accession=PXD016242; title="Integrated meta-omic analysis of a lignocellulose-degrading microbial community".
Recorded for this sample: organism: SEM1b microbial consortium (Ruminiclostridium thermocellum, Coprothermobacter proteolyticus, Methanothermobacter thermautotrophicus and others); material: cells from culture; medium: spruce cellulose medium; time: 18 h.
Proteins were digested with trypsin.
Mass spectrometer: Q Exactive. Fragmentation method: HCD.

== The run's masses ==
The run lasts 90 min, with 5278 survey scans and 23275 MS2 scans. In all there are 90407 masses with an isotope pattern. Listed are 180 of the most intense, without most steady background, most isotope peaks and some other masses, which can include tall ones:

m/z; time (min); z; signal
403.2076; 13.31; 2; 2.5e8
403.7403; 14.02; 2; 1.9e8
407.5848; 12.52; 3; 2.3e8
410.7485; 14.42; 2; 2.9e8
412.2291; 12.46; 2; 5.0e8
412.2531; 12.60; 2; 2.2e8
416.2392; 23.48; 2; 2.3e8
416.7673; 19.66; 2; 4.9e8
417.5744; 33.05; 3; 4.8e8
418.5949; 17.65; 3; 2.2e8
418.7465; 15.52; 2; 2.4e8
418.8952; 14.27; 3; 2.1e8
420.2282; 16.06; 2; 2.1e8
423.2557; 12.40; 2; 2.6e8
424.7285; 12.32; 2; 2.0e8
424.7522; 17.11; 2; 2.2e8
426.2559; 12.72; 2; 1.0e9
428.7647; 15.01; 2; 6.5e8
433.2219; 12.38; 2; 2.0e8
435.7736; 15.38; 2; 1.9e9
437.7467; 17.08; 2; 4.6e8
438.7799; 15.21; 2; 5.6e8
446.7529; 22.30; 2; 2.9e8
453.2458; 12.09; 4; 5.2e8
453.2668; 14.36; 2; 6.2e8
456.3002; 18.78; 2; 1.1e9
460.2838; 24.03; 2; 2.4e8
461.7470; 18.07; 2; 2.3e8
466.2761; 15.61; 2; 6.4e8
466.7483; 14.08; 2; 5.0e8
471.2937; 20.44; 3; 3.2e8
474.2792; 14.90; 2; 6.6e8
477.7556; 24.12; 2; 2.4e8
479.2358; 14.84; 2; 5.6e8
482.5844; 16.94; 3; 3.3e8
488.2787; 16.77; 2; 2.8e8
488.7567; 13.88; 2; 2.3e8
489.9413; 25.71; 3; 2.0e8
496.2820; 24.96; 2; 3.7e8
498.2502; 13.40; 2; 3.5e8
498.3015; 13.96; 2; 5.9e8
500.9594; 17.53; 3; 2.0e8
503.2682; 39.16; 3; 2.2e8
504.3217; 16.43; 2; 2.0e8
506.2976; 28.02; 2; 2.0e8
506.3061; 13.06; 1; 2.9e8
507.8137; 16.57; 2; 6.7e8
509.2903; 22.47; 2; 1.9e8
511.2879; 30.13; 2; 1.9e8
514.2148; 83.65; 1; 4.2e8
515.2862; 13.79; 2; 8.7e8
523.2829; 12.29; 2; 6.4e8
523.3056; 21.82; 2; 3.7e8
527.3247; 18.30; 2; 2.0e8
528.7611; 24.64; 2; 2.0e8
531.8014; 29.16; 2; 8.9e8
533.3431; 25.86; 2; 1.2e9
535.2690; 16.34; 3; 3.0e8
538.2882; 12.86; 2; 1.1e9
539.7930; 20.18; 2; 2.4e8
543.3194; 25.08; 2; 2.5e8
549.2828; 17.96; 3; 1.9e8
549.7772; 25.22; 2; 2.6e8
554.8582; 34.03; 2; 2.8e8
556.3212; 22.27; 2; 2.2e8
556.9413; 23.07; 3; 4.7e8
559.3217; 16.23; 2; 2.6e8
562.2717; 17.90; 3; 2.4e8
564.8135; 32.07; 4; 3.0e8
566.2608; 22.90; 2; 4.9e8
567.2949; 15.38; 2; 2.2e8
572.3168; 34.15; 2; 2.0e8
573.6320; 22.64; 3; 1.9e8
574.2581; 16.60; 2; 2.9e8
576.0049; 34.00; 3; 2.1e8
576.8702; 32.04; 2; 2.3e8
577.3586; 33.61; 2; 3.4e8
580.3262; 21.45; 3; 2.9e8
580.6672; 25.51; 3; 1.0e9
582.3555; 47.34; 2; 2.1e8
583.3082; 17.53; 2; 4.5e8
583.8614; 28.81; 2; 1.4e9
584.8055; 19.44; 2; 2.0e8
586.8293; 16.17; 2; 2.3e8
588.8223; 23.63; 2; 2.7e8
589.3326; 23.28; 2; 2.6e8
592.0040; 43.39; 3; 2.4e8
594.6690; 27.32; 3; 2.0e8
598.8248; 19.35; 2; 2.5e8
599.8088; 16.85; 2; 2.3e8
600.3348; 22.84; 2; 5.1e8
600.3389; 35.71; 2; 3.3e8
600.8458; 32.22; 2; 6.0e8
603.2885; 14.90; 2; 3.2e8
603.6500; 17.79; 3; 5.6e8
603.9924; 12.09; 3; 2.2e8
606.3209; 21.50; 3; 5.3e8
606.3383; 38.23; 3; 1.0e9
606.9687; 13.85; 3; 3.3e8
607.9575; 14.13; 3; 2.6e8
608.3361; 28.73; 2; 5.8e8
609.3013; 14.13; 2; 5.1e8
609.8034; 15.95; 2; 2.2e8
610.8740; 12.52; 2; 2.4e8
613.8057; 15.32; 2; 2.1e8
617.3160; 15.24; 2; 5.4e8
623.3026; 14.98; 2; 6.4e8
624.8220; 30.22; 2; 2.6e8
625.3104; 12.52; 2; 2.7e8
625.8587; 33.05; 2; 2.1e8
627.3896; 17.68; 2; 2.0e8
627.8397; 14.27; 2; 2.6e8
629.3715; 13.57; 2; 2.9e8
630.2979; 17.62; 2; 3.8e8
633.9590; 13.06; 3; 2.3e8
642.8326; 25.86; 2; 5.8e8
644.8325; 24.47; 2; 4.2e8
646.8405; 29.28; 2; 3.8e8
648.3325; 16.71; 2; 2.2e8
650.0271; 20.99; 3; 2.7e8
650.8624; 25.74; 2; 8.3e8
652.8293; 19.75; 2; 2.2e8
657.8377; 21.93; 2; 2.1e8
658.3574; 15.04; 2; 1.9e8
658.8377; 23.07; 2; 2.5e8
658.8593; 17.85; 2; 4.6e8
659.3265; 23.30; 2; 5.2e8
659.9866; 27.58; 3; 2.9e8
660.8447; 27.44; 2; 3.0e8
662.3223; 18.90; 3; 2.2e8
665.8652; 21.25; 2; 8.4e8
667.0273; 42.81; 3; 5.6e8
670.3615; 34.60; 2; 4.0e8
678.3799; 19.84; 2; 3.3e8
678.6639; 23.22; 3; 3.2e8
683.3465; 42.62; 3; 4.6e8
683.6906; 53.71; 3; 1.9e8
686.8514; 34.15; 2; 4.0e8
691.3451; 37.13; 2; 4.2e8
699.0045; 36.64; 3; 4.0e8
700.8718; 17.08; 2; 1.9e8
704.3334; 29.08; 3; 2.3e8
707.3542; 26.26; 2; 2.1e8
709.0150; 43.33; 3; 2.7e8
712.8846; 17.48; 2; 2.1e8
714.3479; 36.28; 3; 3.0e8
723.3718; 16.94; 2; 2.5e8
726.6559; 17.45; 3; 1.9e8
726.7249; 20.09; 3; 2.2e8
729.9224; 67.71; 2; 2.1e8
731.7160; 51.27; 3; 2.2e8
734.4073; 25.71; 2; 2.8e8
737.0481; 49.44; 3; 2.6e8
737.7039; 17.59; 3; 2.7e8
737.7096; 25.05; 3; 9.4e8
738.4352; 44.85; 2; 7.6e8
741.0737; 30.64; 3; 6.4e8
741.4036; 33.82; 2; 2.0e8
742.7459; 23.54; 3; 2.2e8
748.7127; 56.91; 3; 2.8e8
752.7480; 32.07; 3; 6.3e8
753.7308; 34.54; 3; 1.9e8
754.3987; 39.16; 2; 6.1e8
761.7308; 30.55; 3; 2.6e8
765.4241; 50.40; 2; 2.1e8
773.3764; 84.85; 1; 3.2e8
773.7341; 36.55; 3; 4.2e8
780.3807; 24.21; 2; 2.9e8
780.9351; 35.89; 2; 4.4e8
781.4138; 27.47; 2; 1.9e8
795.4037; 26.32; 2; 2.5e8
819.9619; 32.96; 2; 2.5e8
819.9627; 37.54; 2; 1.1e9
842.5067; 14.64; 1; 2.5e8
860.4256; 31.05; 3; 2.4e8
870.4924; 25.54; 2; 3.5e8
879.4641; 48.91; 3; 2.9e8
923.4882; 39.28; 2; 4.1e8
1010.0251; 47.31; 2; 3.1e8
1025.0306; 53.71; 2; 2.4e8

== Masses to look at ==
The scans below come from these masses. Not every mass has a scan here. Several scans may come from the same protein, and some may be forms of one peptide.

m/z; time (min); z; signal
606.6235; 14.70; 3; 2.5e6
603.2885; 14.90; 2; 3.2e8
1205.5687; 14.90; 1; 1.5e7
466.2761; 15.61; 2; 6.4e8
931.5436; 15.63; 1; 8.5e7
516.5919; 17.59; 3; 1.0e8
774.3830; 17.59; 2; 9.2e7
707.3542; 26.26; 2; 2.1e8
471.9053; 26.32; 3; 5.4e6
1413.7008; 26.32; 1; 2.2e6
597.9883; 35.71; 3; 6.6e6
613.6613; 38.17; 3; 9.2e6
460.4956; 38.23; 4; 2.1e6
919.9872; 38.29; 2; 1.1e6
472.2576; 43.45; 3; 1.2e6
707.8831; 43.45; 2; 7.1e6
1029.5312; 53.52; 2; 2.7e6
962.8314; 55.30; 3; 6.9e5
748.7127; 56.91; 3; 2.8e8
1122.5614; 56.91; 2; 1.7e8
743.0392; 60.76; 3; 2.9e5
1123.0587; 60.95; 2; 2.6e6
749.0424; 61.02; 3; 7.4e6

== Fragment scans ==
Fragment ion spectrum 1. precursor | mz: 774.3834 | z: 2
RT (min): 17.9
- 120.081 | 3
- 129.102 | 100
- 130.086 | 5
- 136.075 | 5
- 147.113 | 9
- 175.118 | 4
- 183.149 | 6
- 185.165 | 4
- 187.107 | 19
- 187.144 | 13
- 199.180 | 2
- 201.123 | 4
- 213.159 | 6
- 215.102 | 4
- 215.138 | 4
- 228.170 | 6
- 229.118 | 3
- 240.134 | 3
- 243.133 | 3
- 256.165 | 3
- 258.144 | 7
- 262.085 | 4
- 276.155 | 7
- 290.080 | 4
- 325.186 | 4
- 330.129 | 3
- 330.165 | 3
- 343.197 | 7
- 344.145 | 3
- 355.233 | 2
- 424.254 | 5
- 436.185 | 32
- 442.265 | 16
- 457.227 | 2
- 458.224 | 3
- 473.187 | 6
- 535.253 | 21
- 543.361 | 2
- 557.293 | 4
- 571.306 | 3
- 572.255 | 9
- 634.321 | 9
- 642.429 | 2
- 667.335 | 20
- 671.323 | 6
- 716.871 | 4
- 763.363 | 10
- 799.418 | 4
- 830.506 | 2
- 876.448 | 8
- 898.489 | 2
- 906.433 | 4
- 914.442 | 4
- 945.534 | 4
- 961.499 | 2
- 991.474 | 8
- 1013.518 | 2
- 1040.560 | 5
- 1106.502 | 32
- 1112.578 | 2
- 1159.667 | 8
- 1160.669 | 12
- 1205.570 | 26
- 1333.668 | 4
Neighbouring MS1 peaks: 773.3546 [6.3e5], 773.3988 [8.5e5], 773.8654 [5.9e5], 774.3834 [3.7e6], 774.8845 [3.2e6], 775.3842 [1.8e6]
Top candidate: DVKVDDIEVVC[+57.0215]EK - almost certain, 99%
From: Pyruvate flavodoxin/ferredoxin oxidoreductase domain protein (Cthe_2392, A3DI15, Acetivibrio thermocellus)
Peak annotations: y1 at 147.113 | y2 at 276.155 | y3 at 436.185 | y4 at 535.253 | y5 at 634.321 | y6 at 763.363 | y7 at 876.448 | y8 at 991.474 | y9 at 1106.502 | y10 at 1205.570 | y11 at 1333.668 | y11^2 at 667.335 | y12^2 at 716.871 | b2 at 215.102 | b3 at 343.197 | b4 at 442.265 | b5 at 557.293 | b8 at 914.442 | b9 at 1013.518 | b10 at 1112.578 | y1-H2O at 129.102 | y1-NH3 at 130.086 | y2-H2O at 258.144 | b3-H2O at 325.186 | b4-H2O at 424.254 | a2 at 187.107 | internal DI-CO at 201.123 | internal IE-CO at 215.138 | internal VK at 228.170 | internal DI at 229.118 | internal IE at 243.133 | internal C[+57.0215]E-CO at 262.085 | internal C[+57.0215]E at 290.080 | internal VDD at 330.129 | internal DDI at 344.145 | internal DIEV at 457.227 | internal KVDD at 458.224 | internal DDIE at 473.187

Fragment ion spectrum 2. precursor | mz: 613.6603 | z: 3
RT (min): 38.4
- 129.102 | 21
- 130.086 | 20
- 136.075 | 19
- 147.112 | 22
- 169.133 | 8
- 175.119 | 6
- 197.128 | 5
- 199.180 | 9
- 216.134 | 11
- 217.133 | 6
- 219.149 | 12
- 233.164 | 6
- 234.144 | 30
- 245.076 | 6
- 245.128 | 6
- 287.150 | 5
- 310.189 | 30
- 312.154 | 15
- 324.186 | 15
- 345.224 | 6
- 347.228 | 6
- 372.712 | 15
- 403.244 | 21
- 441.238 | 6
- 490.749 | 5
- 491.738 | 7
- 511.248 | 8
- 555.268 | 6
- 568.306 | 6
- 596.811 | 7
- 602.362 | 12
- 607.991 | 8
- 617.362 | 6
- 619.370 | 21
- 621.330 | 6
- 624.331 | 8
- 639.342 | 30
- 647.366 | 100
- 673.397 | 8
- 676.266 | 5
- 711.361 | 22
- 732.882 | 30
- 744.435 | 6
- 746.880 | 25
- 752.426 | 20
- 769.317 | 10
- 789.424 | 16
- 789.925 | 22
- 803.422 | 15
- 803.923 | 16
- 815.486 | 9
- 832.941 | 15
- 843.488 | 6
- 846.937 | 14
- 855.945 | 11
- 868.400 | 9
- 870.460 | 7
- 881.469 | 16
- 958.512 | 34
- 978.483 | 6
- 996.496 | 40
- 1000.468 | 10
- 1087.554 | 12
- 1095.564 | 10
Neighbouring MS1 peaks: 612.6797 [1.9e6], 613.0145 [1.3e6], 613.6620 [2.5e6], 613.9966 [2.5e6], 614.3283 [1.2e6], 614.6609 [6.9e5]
Top candidate: not identified

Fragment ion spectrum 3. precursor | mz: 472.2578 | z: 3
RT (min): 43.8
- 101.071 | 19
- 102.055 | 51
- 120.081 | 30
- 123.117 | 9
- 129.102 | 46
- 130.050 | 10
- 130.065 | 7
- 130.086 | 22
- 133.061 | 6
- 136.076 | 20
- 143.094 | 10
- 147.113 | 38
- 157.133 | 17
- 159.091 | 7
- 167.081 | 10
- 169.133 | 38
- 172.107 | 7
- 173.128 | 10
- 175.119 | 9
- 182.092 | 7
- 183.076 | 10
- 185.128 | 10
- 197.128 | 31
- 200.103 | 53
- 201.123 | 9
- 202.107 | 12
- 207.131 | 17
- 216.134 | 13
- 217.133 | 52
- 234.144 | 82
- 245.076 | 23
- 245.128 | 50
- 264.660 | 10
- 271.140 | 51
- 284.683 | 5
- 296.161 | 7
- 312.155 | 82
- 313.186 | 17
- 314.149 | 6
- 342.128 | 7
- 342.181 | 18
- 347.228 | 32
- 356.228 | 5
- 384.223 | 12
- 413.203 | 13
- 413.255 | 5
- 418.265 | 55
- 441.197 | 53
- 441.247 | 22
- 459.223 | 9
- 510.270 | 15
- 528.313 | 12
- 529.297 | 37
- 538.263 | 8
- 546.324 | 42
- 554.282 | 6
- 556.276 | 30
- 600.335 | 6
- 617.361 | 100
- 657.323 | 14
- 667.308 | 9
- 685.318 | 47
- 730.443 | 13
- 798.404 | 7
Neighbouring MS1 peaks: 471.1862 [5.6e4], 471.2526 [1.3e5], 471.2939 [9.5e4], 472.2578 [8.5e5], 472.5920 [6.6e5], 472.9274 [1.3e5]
Top candidate: PFPVDELAQALSK - almost certain, 99%
From: Pyruvate flavodoxin/ferredoxin oxidoreductase domain protein (Cthe_2392, A3DI15, Acetivibrio thermocellus)
Peak annotations: y1 at 147.113 | y2 at 234.144 | y3 at 347.228 | y4 at 418.265 | y5 at 546.324 | y6 at 617.361 | y7 at 730.443 | b2 at 245.128 | b3 at 342.181 | b4 at 441.247 | b5 at 556.276 | b6 at 685.318 | b7 at 798.404 | y1-H2O at 129.102 | y1-NH3 at 130.086 | y2-H2O at 216.134 | y4-NH3^2 at 201.123 | y5-H2O at 528.313 | y5-NH3 at 529.297 | y5-H2O^2 at 264.660 | y6-NH3 at 600.335 | b5-H2O at 538.263 | b6-H2O at 667.308 | a2 at 217.133 | a4 at 413.255 | a6 at 657.323 | internal LA-CO at 157.133 | internal PV-CO at 169.133 | internal AQ-CO at 172.107 | internal LA at 185.128 | internal PV at 197.128 | internal AQ at 200.103 | internal DE at 245.076 | internal AQA at 271.140 | internal PVD at 312.155 | internal LAQ at 313.186 | internal LAQA at 384.223 | internal PVDE at 441.197 | internal FPVD at 459.223 | internal PVDEL at 554.282 | Q immonium at 101.071 | E immonium at 102.055 | F immonium at 120.081

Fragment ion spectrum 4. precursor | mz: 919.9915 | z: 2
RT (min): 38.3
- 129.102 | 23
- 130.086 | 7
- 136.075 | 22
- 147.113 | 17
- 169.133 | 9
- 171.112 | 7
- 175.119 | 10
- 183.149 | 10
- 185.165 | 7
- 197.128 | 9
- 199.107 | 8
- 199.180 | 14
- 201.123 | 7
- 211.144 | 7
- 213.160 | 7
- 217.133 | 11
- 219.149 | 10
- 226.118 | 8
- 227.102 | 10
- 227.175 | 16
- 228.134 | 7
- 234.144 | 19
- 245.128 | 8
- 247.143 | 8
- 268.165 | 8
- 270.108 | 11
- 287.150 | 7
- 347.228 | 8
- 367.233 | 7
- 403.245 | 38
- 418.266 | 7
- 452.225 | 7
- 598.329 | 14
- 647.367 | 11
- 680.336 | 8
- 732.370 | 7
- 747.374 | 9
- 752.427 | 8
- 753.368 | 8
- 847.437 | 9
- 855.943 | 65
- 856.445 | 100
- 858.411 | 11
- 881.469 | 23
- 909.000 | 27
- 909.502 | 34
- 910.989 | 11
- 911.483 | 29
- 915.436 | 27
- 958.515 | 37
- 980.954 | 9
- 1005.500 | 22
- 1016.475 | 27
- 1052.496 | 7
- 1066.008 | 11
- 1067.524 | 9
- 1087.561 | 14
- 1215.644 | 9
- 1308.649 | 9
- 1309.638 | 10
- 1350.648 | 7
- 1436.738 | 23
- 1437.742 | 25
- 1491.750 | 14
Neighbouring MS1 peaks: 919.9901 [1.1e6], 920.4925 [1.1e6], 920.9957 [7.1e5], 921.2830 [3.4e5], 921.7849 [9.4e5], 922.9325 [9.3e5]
Top candidate: none found

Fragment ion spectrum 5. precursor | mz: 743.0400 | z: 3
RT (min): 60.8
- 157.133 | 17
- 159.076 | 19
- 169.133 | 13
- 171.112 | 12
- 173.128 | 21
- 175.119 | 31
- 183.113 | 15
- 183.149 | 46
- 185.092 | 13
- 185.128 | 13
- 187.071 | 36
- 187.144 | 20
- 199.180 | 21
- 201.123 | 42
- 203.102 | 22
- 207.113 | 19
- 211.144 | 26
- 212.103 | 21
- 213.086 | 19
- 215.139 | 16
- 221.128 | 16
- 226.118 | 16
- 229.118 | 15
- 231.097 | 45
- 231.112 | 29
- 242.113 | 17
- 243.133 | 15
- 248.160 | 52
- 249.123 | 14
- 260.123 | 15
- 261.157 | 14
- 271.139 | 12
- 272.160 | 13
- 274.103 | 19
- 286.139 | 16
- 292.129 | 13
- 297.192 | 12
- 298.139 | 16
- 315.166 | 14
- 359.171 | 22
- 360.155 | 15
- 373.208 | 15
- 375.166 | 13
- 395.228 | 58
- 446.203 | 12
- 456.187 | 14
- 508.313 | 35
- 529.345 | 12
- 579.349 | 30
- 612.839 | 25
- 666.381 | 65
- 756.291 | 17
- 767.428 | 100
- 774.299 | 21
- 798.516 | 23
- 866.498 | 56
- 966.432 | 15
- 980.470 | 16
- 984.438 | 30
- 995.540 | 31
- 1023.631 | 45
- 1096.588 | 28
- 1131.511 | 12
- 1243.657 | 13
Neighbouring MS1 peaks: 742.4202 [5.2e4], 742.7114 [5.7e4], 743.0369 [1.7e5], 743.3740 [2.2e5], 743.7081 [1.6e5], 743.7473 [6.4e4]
Top candidate: ADSFN[-17.0265]AAGGPLFTEVTSALFTK - more likely than not, 70%
From: Pyruvate flavodoxin/ferredoxin oxidoreductase domain protein (Cthe_2392, A3DI15, Acetivibrio thermocellus), if the peptide is right
Peak annotations: y2 at 248.160 | y3 at 395.228 | y4 at 508.313 | y5 at 579.349 | y6 at 666.381 | y7 at 767.428 | y8 at 866.498 | y9 at 995.540 | y10 at 1096.588 | y11 at 1243.657 | b2 at 187.071 | b3 at 274.103 | b9 at 774.299 | b11 at 984.438 | b12 at 1131.511 | b9-H2O at 756.291 | b11-H2O at 966.432 | a2 at 159.076 | internal AL-CO at 157.133 | internal VT-CO at 173.128 | internal VT-H2O at 183.113 | internal PL-CO at 183.149 | internal AL at 185.128 | internal VT at 201.123 | internal TE-CO at 203.102 | internal PL at 211.144 | internal GGP at 212.103 | internal TE-H2O at 213.086 | internal FT-CO at 221.128 | internal EV at 229.118 | internal TE at 231.097 | internal FT-H2O at 231.112 | internal TSA-H2O at 242.113 | internal FT at 249.123 | internal TSA at 260.123 | internal LF at 261.157 | internal SAL at 272.160 | internal TSAL at 373.208

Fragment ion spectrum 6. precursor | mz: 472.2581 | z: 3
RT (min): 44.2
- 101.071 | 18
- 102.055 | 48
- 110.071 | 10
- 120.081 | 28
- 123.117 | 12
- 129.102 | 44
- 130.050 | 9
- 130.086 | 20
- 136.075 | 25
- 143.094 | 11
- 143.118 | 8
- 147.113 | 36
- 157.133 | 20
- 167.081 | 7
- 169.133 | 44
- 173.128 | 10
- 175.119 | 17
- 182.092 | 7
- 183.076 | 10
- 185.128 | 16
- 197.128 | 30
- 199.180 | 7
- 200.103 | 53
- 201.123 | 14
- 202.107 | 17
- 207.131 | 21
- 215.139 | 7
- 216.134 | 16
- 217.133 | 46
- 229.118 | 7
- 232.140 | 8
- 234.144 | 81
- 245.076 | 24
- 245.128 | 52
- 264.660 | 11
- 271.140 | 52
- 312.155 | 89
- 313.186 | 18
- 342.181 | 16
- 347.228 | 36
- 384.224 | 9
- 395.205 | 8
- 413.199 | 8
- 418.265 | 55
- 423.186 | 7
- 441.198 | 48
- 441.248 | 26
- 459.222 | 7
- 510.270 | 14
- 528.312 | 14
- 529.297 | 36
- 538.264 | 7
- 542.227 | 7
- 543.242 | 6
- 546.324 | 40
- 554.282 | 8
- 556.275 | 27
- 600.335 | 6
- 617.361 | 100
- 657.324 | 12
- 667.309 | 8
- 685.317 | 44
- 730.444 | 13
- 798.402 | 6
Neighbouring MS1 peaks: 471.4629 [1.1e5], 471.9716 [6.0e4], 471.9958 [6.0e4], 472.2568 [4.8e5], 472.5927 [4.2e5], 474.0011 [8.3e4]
Same precursor as scan 3 and at about the same time. Recurring here: scan 3's b7, y1, y2, y3, y4, y5, y6 and y7.
Top candidate: PFPVDELAQALSK - almost certain, 99%
From: Pyruvate flavodoxin/ferredoxin oxidoreductase domain protein (Cthe_2392, A3DI15, Acetivibrio thermocellus)
Peak annotations: y1 at 147.113 | y2 at 234.144 | y3 at 347.228 | y4 at 418.265 | y5 at 546.324 | y6 at 617.361 | y7 at 730.444 | b2 at 245.128 | b3 at 342.181 | b4 at 441.248 | b5 at 556.275 | b6 at 685.317 | b7 at 798.402 | y1-H2O at 129.102 | y1-NH3 at 130.086 | y2-H2O at 216.134 | y4-NH3^2 at 201.123 | y5-H2O at 528.312 | y5-NH3 at 529.297 | y5-H2O^2 at 264.660 | y6-NH3 at 600.335 | b5-H2O at 538.264 | b6-H2O at 667.309 | a2 at 217.133 | a6 at 657.324 | internal LA-CO at 157.133 | internal PV-CO at 169.133 | internal LA at 185.128 | internal PV at 197.128 | internal AQ at 200.103 | internal DE at 245.076 | internal AQA at 271.140 | internal PVD at 312.155 | internal LAQ at 313.186 | internal LAQA at 384.224 | internal PVDE at 441.198 | internal FPVD at 459.222 | internal PVDEL at 554.282 | Q immonium at 101.071 | E immonium at 102.055 | F immonium at 120.081

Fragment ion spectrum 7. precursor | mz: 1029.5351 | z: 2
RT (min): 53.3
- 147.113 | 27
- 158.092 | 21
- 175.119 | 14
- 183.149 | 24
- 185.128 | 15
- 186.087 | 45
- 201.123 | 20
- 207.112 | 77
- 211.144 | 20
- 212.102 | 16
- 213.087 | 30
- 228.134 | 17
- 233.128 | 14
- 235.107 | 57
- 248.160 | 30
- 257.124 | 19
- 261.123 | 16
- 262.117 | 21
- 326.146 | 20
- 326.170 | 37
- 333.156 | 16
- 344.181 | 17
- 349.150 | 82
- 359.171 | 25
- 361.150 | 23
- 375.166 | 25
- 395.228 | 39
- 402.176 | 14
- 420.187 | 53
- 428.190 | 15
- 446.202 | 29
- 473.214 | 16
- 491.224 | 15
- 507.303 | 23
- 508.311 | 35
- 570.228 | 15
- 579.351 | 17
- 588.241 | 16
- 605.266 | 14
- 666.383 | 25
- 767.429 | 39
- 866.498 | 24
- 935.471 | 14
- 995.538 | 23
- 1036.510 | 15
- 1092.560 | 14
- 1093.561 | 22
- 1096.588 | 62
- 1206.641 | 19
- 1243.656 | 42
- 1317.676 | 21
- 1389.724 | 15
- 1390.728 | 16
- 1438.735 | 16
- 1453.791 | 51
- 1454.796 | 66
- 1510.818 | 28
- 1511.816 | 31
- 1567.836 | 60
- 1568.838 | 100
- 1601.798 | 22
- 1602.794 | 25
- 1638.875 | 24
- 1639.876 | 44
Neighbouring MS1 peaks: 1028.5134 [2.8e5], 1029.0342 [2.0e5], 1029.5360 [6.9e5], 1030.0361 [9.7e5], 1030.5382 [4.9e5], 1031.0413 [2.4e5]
Top candidate: SFNAAGGPLFTEVTSALFTK - almost certain, 99%
From: Pyruvate flavodoxin/ferredoxin oxidoreductase domain protein (Cthe_2392, A3DI15, Acetivibrio thermocellus)
Peak annotations: y1 at 147.113 | y2 at 248.160 | y3 at 395.228 | y4 at 508.311 | y5 at 579.351 | y6 at 666.383 | y7 at 767.429 | y8 at 866.498 | y9 at 995.538 | y10 at 1096.588 | y11 at 1243.656 | y13 at 1453.791 | y14 at 1510.818 | y15 at 1567.836 | y16 at 1638.875 | b2 at 235.107 | b3 at 349.150 | b4 at 420.187 | b5 at 491.224 | b7 at 605.266 | b4-H2O at 402.176 | b5-H2O at 473.214 | b7-NH3 at 588.241 | a2 at 207.112 | internal NA-CO at 158.092 | internal PL-CO at 183.149 | internal AL at 185.128 | internal NA at 186.087 | internal VT at 201.123 | internal PL at 211.144 | internal GGP at 212.102 | internal NAA at 257.124 | internal FN at 262.117 | internal FNA at 333.156 | y13 iso1 at 1454.796 | y14 iso1 at 1511.816 | y15 iso1 at 1568.838 | y16 iso1 at 1639.876

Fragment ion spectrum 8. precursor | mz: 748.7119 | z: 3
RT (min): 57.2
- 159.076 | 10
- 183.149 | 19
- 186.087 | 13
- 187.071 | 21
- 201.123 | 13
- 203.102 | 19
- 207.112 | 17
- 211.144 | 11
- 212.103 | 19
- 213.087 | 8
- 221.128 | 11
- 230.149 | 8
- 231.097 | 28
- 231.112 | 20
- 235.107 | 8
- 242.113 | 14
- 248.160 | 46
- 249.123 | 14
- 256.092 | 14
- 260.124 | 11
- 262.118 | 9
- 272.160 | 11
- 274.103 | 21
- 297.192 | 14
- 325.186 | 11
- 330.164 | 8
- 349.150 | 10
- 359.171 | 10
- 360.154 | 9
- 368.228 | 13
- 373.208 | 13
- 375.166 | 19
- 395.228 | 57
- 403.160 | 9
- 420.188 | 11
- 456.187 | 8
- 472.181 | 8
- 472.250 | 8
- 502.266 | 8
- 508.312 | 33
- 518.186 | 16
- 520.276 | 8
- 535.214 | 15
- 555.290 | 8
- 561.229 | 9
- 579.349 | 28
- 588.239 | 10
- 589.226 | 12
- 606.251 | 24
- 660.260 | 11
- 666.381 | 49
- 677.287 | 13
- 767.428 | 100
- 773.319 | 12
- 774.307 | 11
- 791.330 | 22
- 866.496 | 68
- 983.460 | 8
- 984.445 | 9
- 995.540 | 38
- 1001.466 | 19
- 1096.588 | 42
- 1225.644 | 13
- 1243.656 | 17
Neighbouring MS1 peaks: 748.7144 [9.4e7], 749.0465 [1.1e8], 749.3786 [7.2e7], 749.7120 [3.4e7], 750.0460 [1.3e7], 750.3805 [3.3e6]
Relative to scan 7, the neutral mass is about 186.06 Da heavier. The peaks in common include that scan's y4, y5, y6, y7, y8, y9, y10 and y11. Moved by the same mass: that scan's b3 to 535.214 (b5 here), b4 to 606.251 (b6 here), b5 to 677.287 (b7 here), b7 to 791.330 (b9 here).
Top candidate: ADSFNAAGGPLFTEVTSALFTK - almost certain, 99%
From: Pyruvate flavodoxin/ferredoxin oxidoreductase domain protein (Cthe_2392, A3DI15, Acetivibrio thermocellus)
Peak annotations: y2 at 248.160 | y3 at 395.228 | y4 at 508.312 | y5 at 579.349 | y6 at 666.381 | y7 at 767.428 | y8 at 866.496 | y9 at 995.540 | y10 at 1096.588 | y11 at 1243.656 | b2 at 187.071 | b3 at 274.103 | b5 at 535.214 | b6 at 606.251 | b7 at 677.287 | b9 at 791.330 | b11 at 1001.466 | y2-H2O at 230.149 | y11-H2O at 1225.644 | b3-H2O at 256.092 | b4-H2O at 403.160 | b5-NH3 at 518.186 | b6-H2O at 588.239 | b6-NH3 at 589.226 | b7-NH3 at 660.260 | b9-H2O at 773.319 | b9-NH3 at 774.307 | b11-H2O at 983.460 | b11-NH3 at 984.445 | a2 at 159.076 | internal PL-CO at 183.149 | internal NA at 186.087 | internal VT at 201.123 | internal TE-CO at 203.102 | internal SF-CO at 207.112 | internal PL at 211.144 | internal GGP at 212.103 | internal TE-H2O at 213.087 | internal FT-CO at 221.128 | internal TE at 231.097 | internal FT-H2O at 231.112 | internal SF at 235.107 | internal TSA-H2O at 242.113 | internal FT at 249.123 | internal TSA at 260.124 | internal FN at 262.118 | internal SAL at 272.160 | internal GGPL at 325.186 | internal TEV at 330.164 | internal SFN at 349.150 | internal TSAL at 373.208 | internal SFNA at 420.188

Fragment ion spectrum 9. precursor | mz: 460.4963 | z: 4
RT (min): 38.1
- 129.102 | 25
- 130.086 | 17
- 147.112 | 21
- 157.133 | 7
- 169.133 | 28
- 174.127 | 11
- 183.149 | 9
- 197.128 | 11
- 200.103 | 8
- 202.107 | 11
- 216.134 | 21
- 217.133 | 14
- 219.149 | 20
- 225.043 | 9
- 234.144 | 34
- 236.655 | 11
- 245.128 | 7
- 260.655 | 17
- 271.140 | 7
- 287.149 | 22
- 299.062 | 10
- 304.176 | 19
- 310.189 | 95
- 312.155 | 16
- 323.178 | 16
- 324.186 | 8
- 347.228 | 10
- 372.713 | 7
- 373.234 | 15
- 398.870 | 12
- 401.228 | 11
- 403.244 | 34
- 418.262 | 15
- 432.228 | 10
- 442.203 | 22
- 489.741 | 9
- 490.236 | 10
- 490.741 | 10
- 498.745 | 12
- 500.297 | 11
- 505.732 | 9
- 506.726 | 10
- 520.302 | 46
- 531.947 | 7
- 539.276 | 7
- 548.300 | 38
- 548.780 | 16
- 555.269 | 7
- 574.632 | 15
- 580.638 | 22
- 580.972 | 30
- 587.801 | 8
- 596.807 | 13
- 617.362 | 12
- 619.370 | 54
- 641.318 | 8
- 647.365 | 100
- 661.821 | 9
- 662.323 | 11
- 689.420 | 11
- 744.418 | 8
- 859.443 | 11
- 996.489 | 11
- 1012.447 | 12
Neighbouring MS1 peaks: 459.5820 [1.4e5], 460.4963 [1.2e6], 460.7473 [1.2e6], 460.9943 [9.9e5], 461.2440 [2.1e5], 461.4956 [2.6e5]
Relative to scan 6, this peptide measures about 424.20 Da heavier. Shared peaks include that scan's y1, y2, y3, y4 and y6.
Top candidate: VFRPFPVDELAQALSK with a sodium ion in place of a proton (+21.982 Da); the site is not settled - highly likely, 90%
From: Pyruvate flavodoxin/ferredoxin oxidoreductase domain protein (Cthe_2392, A3DI15, Acetivibrio thermocellus)
Peak annotations: y1 at 147.112 | y2 at 234.144 | y3 at 347.228 | y4 at 418.262 | y6 at 617.362 | y9 at 996.489 | y11^2 at 596.807 | y15^3 at 580.638 | b3 at 403.244 | b4 at 500.297 | b5 at 647.365 | b5^2 at 324.186 | b6 at 744.418 | b6^2 at 372.713 | b9^2 at 555.269 | y1-H2O at 129.102 | y1-NH3 at 130.086 | y2-H2O at 216.134 | y8-H2O^2 at 432.228 | y9-H2O^2 at 489.741 | y9-NH3^2 at 490.236 | y10-H2O^2 at 539.276 | y11-H2O^2 at 587.801 | a2 at 219.149 | a5 at 619.370 | internal AQA at 271.140 | internal PVD at 312.155 | internal FRP at 401.228 | internal FRPF at 548.300 | y9-NH3^2 iso1 at 490.741 | y15^3 iso1 at 580.972

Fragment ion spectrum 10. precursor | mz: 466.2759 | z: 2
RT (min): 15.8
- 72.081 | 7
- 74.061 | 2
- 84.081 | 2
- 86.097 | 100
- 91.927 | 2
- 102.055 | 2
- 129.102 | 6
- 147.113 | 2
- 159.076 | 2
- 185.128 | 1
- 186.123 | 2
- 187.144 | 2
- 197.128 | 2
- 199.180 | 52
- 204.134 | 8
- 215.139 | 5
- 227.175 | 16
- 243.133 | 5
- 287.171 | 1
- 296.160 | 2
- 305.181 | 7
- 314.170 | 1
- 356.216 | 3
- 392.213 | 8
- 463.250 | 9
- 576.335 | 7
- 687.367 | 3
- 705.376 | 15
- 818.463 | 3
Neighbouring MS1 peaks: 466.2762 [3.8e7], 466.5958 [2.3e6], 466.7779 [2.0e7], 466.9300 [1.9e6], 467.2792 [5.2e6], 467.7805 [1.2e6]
Top candidate: LLEIASTGK - almost certain, 99%
From: Pyruvate flavodoxin/ferredoxin oxidoreductase domain protein (Cthe_2392, A3DI15, Acetivibrio thermocellus)
Peak annotations: y1 at 147.113 | y2 at 204.134 | y3 at 305.181 | y4 at 392.213 | y5 at 463.250 | y6 at 576.335 | y7 at 705.376 | y8 at 818.463 | b2 at 227.175 | b3 at 356.216 | y1-H2O at 129.102 | y2-H2O at 186.123 | y3-H2O at 287.171 | y7-H2O at 687.367 | a2 at 199.180 | internal AS at 159.076 | internal IA at 185.128 | internal LE-CO at 215.139 | internal LE at 243.133 | internal EIA-H2O at 296.160 | internal EIA at 314.170 | T immonium at 74.061 | K-NH3 immonium at 84.081 | L/I immonium at 86.097 | E immonium at 102.055

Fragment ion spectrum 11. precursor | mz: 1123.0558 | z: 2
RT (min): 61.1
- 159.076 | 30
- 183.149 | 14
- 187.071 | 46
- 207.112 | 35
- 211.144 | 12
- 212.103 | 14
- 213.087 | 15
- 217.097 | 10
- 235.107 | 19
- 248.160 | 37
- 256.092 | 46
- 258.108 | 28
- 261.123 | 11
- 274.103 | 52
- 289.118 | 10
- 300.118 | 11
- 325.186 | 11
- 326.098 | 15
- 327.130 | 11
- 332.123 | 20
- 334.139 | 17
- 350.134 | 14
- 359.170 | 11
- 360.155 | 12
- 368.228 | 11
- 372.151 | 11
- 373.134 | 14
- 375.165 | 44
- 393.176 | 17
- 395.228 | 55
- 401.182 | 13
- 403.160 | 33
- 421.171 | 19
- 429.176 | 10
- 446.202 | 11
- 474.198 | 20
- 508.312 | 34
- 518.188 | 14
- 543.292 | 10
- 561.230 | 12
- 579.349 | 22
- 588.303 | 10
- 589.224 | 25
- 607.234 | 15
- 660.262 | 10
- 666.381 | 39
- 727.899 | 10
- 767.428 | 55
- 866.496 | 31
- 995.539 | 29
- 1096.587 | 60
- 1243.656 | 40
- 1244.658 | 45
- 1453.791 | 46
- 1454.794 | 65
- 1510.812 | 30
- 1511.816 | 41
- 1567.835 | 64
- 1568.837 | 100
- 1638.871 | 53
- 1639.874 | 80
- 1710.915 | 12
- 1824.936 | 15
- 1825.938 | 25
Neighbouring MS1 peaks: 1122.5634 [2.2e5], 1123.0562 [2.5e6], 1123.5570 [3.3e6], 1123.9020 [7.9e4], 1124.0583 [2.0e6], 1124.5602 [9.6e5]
Compared with scan 8, the neutral mass is about 0.98 Da heavier. The peaks in common include that scan's y4, y5, y6, y7, y8, y9, y10 and y11. Shifted by that mass: that scan's b6 to 607.234.
Top candidate: ADSFN[+0.9840]AAGGPLFTEVTSALFTK - highly likely, 95%
From: Pyruvate flavodoxin/ferredoxin oxidoreductase domain protein (Cthe_2392, A3DI15, Acetivibrio thermocellus)
Peak annotations: y2 at 248.160 | y3 at 395.228 | y4 at 508.312 | y5 at 579.349 | y6 at 666.381 | y7 at 767.428 | y8 at 866.496 | y9 at 995.539 | y10 at 1096.587 | y11 at 1243.656 | y13 at 1453.791 | y14 at 1510.812 | y15 at 1567.835 | y16 at 1638.871 | y18 at 1824.936 | b2 at 187.071 | b3 at 274.103 | b4 at 421.171 | b6 at 607.234 | b3-H2O at 256.092 | b4-H2O at 403.160 | b5-H2O at 518.188 | b6-H2O at 589.224 | b7-H2O at 660.262 | a2 at 159.076 | a4 at 393.176 | internal PL-CO at 183.149 | internal SF-CO at 207.112 | internal PL at 211.144 | internal GGP at 212.103 | internal SF-H2O at 217.097 | internal SF at 235.107 | internal N[+0.9840]AA at 258.108 | internal GGPL at 325.186 | internal DSF-H2O at 332.123 | internal FN[+0.9840]A at 334.139 | internal DSF at 350.134 | internal PLFTE at 588.303 | y11 iso1 at 1244.658 | y13 iso1 at 1454.794 | y14 iso1 at 1511.816 | y15 iso1 at 1568.837 | y16 iso1 at 1639.874 | y18 iso1 at 1825.938

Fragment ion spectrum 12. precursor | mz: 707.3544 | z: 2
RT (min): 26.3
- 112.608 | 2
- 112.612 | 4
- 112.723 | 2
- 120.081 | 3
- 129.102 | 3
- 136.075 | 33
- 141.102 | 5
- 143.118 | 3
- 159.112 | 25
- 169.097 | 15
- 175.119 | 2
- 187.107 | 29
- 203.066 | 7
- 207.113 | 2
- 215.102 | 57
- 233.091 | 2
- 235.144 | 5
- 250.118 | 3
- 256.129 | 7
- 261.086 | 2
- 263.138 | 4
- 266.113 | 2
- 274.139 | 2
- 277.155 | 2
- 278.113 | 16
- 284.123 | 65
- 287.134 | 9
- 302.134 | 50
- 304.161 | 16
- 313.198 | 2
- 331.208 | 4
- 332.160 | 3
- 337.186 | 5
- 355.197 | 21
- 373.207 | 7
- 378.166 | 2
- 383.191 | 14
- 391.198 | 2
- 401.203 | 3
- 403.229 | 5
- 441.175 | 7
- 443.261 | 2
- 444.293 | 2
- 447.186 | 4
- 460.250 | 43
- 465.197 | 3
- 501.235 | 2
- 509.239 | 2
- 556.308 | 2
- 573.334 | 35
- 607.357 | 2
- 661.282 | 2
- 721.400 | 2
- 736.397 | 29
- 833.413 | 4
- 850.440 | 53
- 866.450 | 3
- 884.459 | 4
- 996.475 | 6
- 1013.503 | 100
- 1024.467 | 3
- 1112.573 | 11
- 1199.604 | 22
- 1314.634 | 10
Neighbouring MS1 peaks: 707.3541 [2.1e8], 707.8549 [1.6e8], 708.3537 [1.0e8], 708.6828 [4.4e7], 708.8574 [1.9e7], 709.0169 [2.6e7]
Top candidate: VDSVYNYLGVRE - almost certain, 99%
From: Pyruvate flavodoxin/ferredoxin oxidoreductase domain protein (Cthe_2392, A3DI15, Acetivibrio thermocellus)
Peak annotations: y2 at 304.161 | y3 at 403.229 | y4 at 460.250 | y5 at 573.334 | y6 at 736.397 | y7 at 850.440 | y8 at 1013.503 | y9 at 1112.573 | y10 at 1199.604 | y11 at 1314.634 | b2 at 215.102 | b3 at 302.134 | b4 at 401.203 | y2-NH3 at 287.134 | y5-NH3 at 556.308 | y7-NH3 at 833.413 | y8-NH3 at 996.475 | b3-H2O at 284.123 | b4-H2O at 383.191 | b6-NH3 at 661.282 | a2 at 187.107 | a3 at 274.139 | a4 at 373.207 | internal DS at 203.066 | internal VY-CO at 235.144 | internal YN-CO at 250.118 | internal VY at 263.138 | internal YL at 277.155 | internal YN at 278.113 | internal GVR at 313.198 | internal NYL at 391.198 | internal YNY at 441.175 | internal DSVY at 465.197 | Y immonium at 136.075

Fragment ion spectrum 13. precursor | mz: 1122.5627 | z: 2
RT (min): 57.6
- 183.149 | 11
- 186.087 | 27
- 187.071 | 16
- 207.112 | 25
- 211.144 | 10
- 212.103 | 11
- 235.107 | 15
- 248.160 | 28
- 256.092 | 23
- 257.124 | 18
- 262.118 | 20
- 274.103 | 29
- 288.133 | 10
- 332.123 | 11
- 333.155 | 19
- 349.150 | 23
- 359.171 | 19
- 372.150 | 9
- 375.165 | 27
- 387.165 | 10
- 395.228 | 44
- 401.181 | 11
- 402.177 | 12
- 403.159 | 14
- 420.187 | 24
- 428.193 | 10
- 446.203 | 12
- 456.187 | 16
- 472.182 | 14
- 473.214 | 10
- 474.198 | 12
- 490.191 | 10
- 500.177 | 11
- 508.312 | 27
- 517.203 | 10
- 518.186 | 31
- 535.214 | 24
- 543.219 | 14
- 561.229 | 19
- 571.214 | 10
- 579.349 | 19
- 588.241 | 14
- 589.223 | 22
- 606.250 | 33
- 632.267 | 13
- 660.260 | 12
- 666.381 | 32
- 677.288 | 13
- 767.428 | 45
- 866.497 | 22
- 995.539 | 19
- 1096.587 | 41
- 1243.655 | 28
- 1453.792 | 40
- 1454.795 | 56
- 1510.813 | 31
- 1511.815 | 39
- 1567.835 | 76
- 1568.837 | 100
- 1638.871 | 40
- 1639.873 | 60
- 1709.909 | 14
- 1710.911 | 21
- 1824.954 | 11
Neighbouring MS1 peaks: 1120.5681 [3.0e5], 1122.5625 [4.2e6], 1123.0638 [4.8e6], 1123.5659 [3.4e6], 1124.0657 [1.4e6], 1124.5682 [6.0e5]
Same neutral mass as scan 8, at another charge and at about the same time. Shared peaks include scan 8's y4, y5, y6, y7, y8, y9, y10 and y11.
Top candidate: ADSFNAAGGPLFTEVTSALFTK - almost certain, 99%
From: Pyruvate flavodoxin/ferredoxin oxidoreductase domain protein (Cthe_2392, A3DI15, Acetivibrio thermocellus)
Peak annotations: y2 at 248.160 | y3 at 395.228 | y4 at 508.312 | y5 at 579.349 | y6 at 666.381 | y7 at 767.428 | y8 at 866.497 | y9 at 995.539 | y10 at 1096.587 | y11 at 1243.655 | y13 at 1453.792 | y14 at 1510.813 | y15 at 1567.835 | y16 at 1638.871 | y17 at 1709.909 | b2 at 187.071 | b3 at 274.103 | b5 at 535.214 | b6 at 606.250 | b7 at 677.288 | b3-H2O at 256.092 | b4-H2O at 403.159 | b5-H2O at 517.203 | b5-NH3 at 518.186 | b6-H2O at 588.241 | b6-NH3 at 589.223 | b7-NH3 at 660.260 | internal PL-CO at 183.149 | internal NA at 186.087 | internal SF-CO at 207.112 | internal PL at 211.144 | internal GGP at 212.103 | internal SF at 235.107 | internal NAA at 257.124 | internal FN at 262.118 | internal FNA at 333.155 | internal SFN at 349.150 | internal SFNA at 420.187 | y13 iso1 at 1454.795 | y14 iso1 at 1511.815 | y15 iso1 at 1568.837 | y16 iso1 at 1639.873 | y17 iso1 at 1710.911

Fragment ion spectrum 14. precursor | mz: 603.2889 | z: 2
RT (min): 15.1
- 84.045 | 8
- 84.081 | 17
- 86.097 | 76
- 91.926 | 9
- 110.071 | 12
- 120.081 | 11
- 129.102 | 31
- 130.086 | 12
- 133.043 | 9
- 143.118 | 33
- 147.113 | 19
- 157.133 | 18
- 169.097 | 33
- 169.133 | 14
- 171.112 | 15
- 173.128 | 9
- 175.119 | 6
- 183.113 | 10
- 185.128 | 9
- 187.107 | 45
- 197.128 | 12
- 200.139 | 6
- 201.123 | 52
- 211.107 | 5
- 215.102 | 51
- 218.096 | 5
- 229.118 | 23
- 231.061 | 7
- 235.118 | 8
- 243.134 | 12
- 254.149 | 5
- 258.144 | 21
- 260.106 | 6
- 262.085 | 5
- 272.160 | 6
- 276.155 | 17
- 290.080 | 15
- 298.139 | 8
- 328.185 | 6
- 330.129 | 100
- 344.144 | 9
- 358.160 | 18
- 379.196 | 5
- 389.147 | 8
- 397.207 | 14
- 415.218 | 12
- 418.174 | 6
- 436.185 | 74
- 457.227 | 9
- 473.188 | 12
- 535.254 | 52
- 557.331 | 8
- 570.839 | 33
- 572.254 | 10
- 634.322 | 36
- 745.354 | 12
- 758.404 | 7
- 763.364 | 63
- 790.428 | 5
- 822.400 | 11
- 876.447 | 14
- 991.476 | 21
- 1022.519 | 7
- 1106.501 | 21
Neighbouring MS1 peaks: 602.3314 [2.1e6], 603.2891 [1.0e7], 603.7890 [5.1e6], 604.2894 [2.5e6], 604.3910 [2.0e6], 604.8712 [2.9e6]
Compared with scan 1, this peptide measures about 342.19 Da lighter. Shared peaks include that scan's y2, y3, y4, y5, y6, y7, y8 and y9. Moved by the same mass: scan 1's b5 to 215.102 (b2 here), b8 to 572.254 (b5 here).
Top candidate: VDDIEVVC[+57.0215]EK - almost certain, 99%
From: Pyruvate flavodoxin/ferredoxin oxidoreductase domain protein (Cthe_2392, A3DI15, Acetivibrio thermocellus)
Peak annotations: y1 at 147.113 | y2 at 276.155 | y3 at 436.185 | y4 at 535.254 | y5 at 634.322 | y6 at 763.364 | y7 at 876.447 | y8 at 991.476 | y9 at 1106.501 | b2 at 215.102 | b3 at 330.129 | b5 at 572.254 | y1-H2O at 129.102 | y1-NH3 at 130.086 | y2-H2O at 258.144 | y3-H2O at 418.174 | y6-H2O at 745.354 | a2 at 187.107 | internal DI-CO at 201.123 | internal DI at 229.118 | internal DD at 231.061 | internal IE at 243.134 | internal VC[+57.0215] at 260.106 | internal C[+57.0215]E-CO at 262.085 | internal C[+57.0215]E at 290.080 | internal EVV at 328.185 | internal DDI at 344.144 | internal DIE at 358.160 | internal VC[+57.0215]E at 389.147 | internal DIEV at 457.227 | internal DDIE at 473.188 | E-H2O immonium at 84.045 | K-NH3 immonium at 84.081 | L/I immonium at 86.097 | C(cam) immonium at 133.043

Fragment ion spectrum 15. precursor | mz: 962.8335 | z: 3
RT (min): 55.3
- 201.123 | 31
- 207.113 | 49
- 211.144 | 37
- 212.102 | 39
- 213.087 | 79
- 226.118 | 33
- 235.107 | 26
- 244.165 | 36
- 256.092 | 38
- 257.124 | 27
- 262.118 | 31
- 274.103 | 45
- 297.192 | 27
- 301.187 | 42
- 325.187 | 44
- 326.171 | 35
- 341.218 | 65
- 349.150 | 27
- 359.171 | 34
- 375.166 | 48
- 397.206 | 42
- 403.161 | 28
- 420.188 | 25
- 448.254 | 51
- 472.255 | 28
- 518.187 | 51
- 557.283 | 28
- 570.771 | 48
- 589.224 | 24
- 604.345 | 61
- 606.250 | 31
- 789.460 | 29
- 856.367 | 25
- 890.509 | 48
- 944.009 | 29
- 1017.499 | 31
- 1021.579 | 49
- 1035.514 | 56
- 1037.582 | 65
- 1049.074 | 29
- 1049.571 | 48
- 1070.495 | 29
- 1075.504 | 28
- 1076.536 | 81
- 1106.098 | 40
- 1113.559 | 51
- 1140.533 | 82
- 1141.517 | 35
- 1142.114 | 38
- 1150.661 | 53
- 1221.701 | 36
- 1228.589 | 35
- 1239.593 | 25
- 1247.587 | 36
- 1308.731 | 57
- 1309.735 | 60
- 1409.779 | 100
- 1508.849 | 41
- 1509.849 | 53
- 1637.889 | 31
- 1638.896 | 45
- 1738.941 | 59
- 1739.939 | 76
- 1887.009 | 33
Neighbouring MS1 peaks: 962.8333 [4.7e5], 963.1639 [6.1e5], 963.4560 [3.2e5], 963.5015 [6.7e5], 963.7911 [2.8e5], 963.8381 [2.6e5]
Compared with scan 8, this peptide measures about 642.36 Da heavier. Recurring here: scan 8's b3 and b6. Moved by the same mass: that scan's y2 to 890.509 (y8 here), y3 to 1037.582 (y9 here), y4 to 1150.661 (y10 here), y5 to 1221.701 (y11 here), y6 to 1308.731 (y12 here).
Top candidate: ADSFNAAGGPLFTEVTSALFTK[+57.0215]GVFGPK - more likely than not, 75%
From: Pyruvate flavodoxin/ferredoxin oxidoreductase domain protein (Cthe_2392, A3DI15, Acetivibrio thermocellus), if the peptide is right
Peak annotations: y2 at 244.165 | y3 at 301.187 | y4 at 448.254 | y6 at 604.345 | y7 at 789.460 | y8 at 890.509 | y9 at 1037.582 | y10 at 1150.661 | y11 at 1221.701 | y12 at 1308.731 | y13 at 1409.779 | y14 at 1508.849 | y15 at 1637.889 | y16 at 1738.941 | b3 at 274.103 | b6 at 606.250 | b3-H2O at 256.092 | b4-H2O at 403.161 | b5-NH3 at 518.187 | b6-NH3 at 589.224 | internal GGP at 212.102 | internal NAA at 257.124 | internal GGPL at 325.187 | internal SFN at 349.150 | internal SFNA at 420.188 | y12 iso1 at 1309.735 | y14 iso1 at 1509.849 | y15 iso1 at 1638.896 | y16 iso1 at 1739.939

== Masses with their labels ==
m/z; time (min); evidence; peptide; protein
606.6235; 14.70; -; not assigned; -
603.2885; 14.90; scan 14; VDDIEVVC[+57.0215]EK; Pyruvate flavodoxin/ferredoxin oxidoreductase domain protein (A3DI15)
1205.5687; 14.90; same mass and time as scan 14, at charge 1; VDDIEVVC[+57.0215]EK; Pyruvate flavodoxin/ferredoxin oxidoreductase domain protein (A3DI15)
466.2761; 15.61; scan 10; LLEIASTGK; Pyruvate flavodoxin/ferredoxin oxidoreductase domain protein (A3DI15)
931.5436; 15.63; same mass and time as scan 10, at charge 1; LLEIASTGK; Pyruvate flavodoxin/ferredoxin oxidoreductase domain protein (A3DI15)
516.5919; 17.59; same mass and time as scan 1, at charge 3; DVKVDDIEVVC[+57.0215]EK; Pyruvate flavodoxin/ferredoxin oxidoreductase domain protein (A3DI15)
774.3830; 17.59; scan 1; DVKVDDIEVVC[+57.0215]EK; Pyruvate flavodoxin/ferredoxin oxidoreductase domain protein (A3DI15)
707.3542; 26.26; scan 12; VDSVYNYLGVRE; Pyruvate flavodoxin/ferredoxin oxidoreductase domain protein (A3DI15)
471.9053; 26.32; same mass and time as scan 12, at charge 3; VDSVYNYLGVRE; Pyruvate flavodoxin/ferredoxin oxidoreductase domain protein (A3DI15)
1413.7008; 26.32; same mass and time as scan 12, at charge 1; VDSVYNYLGVRE; Pyruvate flavodoxin/ferredoxin oxidoreductase domain protein (A3DI15)
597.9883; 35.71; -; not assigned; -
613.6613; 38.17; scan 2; not assigned; -
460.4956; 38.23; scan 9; VFRPFPVDELAQALSK + a sodium ion in place of a proton (+21.982 Da) (site open); Pyruvate flavodoxin/ferredoxin oxidoreductase domain protein (A3DI15)
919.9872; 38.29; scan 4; not assigned; -
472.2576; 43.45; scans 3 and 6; PFPVDELAQALSK; Pyruvate flavodoxin/ferredoxin oxidoreductase domain protein (A3DI15)
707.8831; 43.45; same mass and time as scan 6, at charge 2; PFPVDELAQALSK; Pyruvate flavodoxin/ferredoxin oxidoreductase domain protein (A3DI15)
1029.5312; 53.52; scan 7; SFNAAGGPLFTEVTSALFTK; Pyruvate flavodoxin/ferredoxin oxidoreductase domain protein (A3DI15)
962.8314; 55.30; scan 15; ADSFNAAGGPLFTEVTSALFTK[+57.0215]GVFGPK (uncertain); Pyruvate flavodoxin/ferredoxin oxidoreductase domain protein (A3DI15), if the peptide is right
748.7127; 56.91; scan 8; ADSFNAAGGPLFTEVTSALFTK; Pyruvate flavodoxin/ferredoxin oxidoreductase domain protein (A3DI15)
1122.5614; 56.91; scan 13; ADSFNAAGGPLFTEVTSALFTK; Pyruvate flavodoxin/ferredoxin oxidoreductase domain protein (A3DI15)
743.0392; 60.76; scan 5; ADSFN[-17.0265]AAGGPLFTEVTSALFTK (uncertain); Pyruvate flavodoxin/ferredoxin oxidoreductase domain protein (A3DI15), if the peptide is right
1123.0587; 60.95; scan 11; ADSFN[+0.9840]AAGGPLFTEVTSALFTK; Pyruvate flavodoxin/ferredoxin oxidoreductase domain protein (A3DI15)
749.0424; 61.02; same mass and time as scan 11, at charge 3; ADSFN[+0.9840]AAGGPLFTEVTSALFTK; Pyruvate flavodoxin/ferredoxin oxidoreductase domain protein (A3DI15)

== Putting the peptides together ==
- Scans 1, 3, 6, 7, 8, 9, 10, 11, 12, 13 and 14: 8 peptides of Pyruvate flavodoxin/ferredoxin oxidoreductase domain protein (Cthe_2392, A3DI15, Acetivibrio thermocellus). These scans cover residues 297-312, 322-343 and 361-394 of its 394 residues. Scans 5 and 15 may belong here too.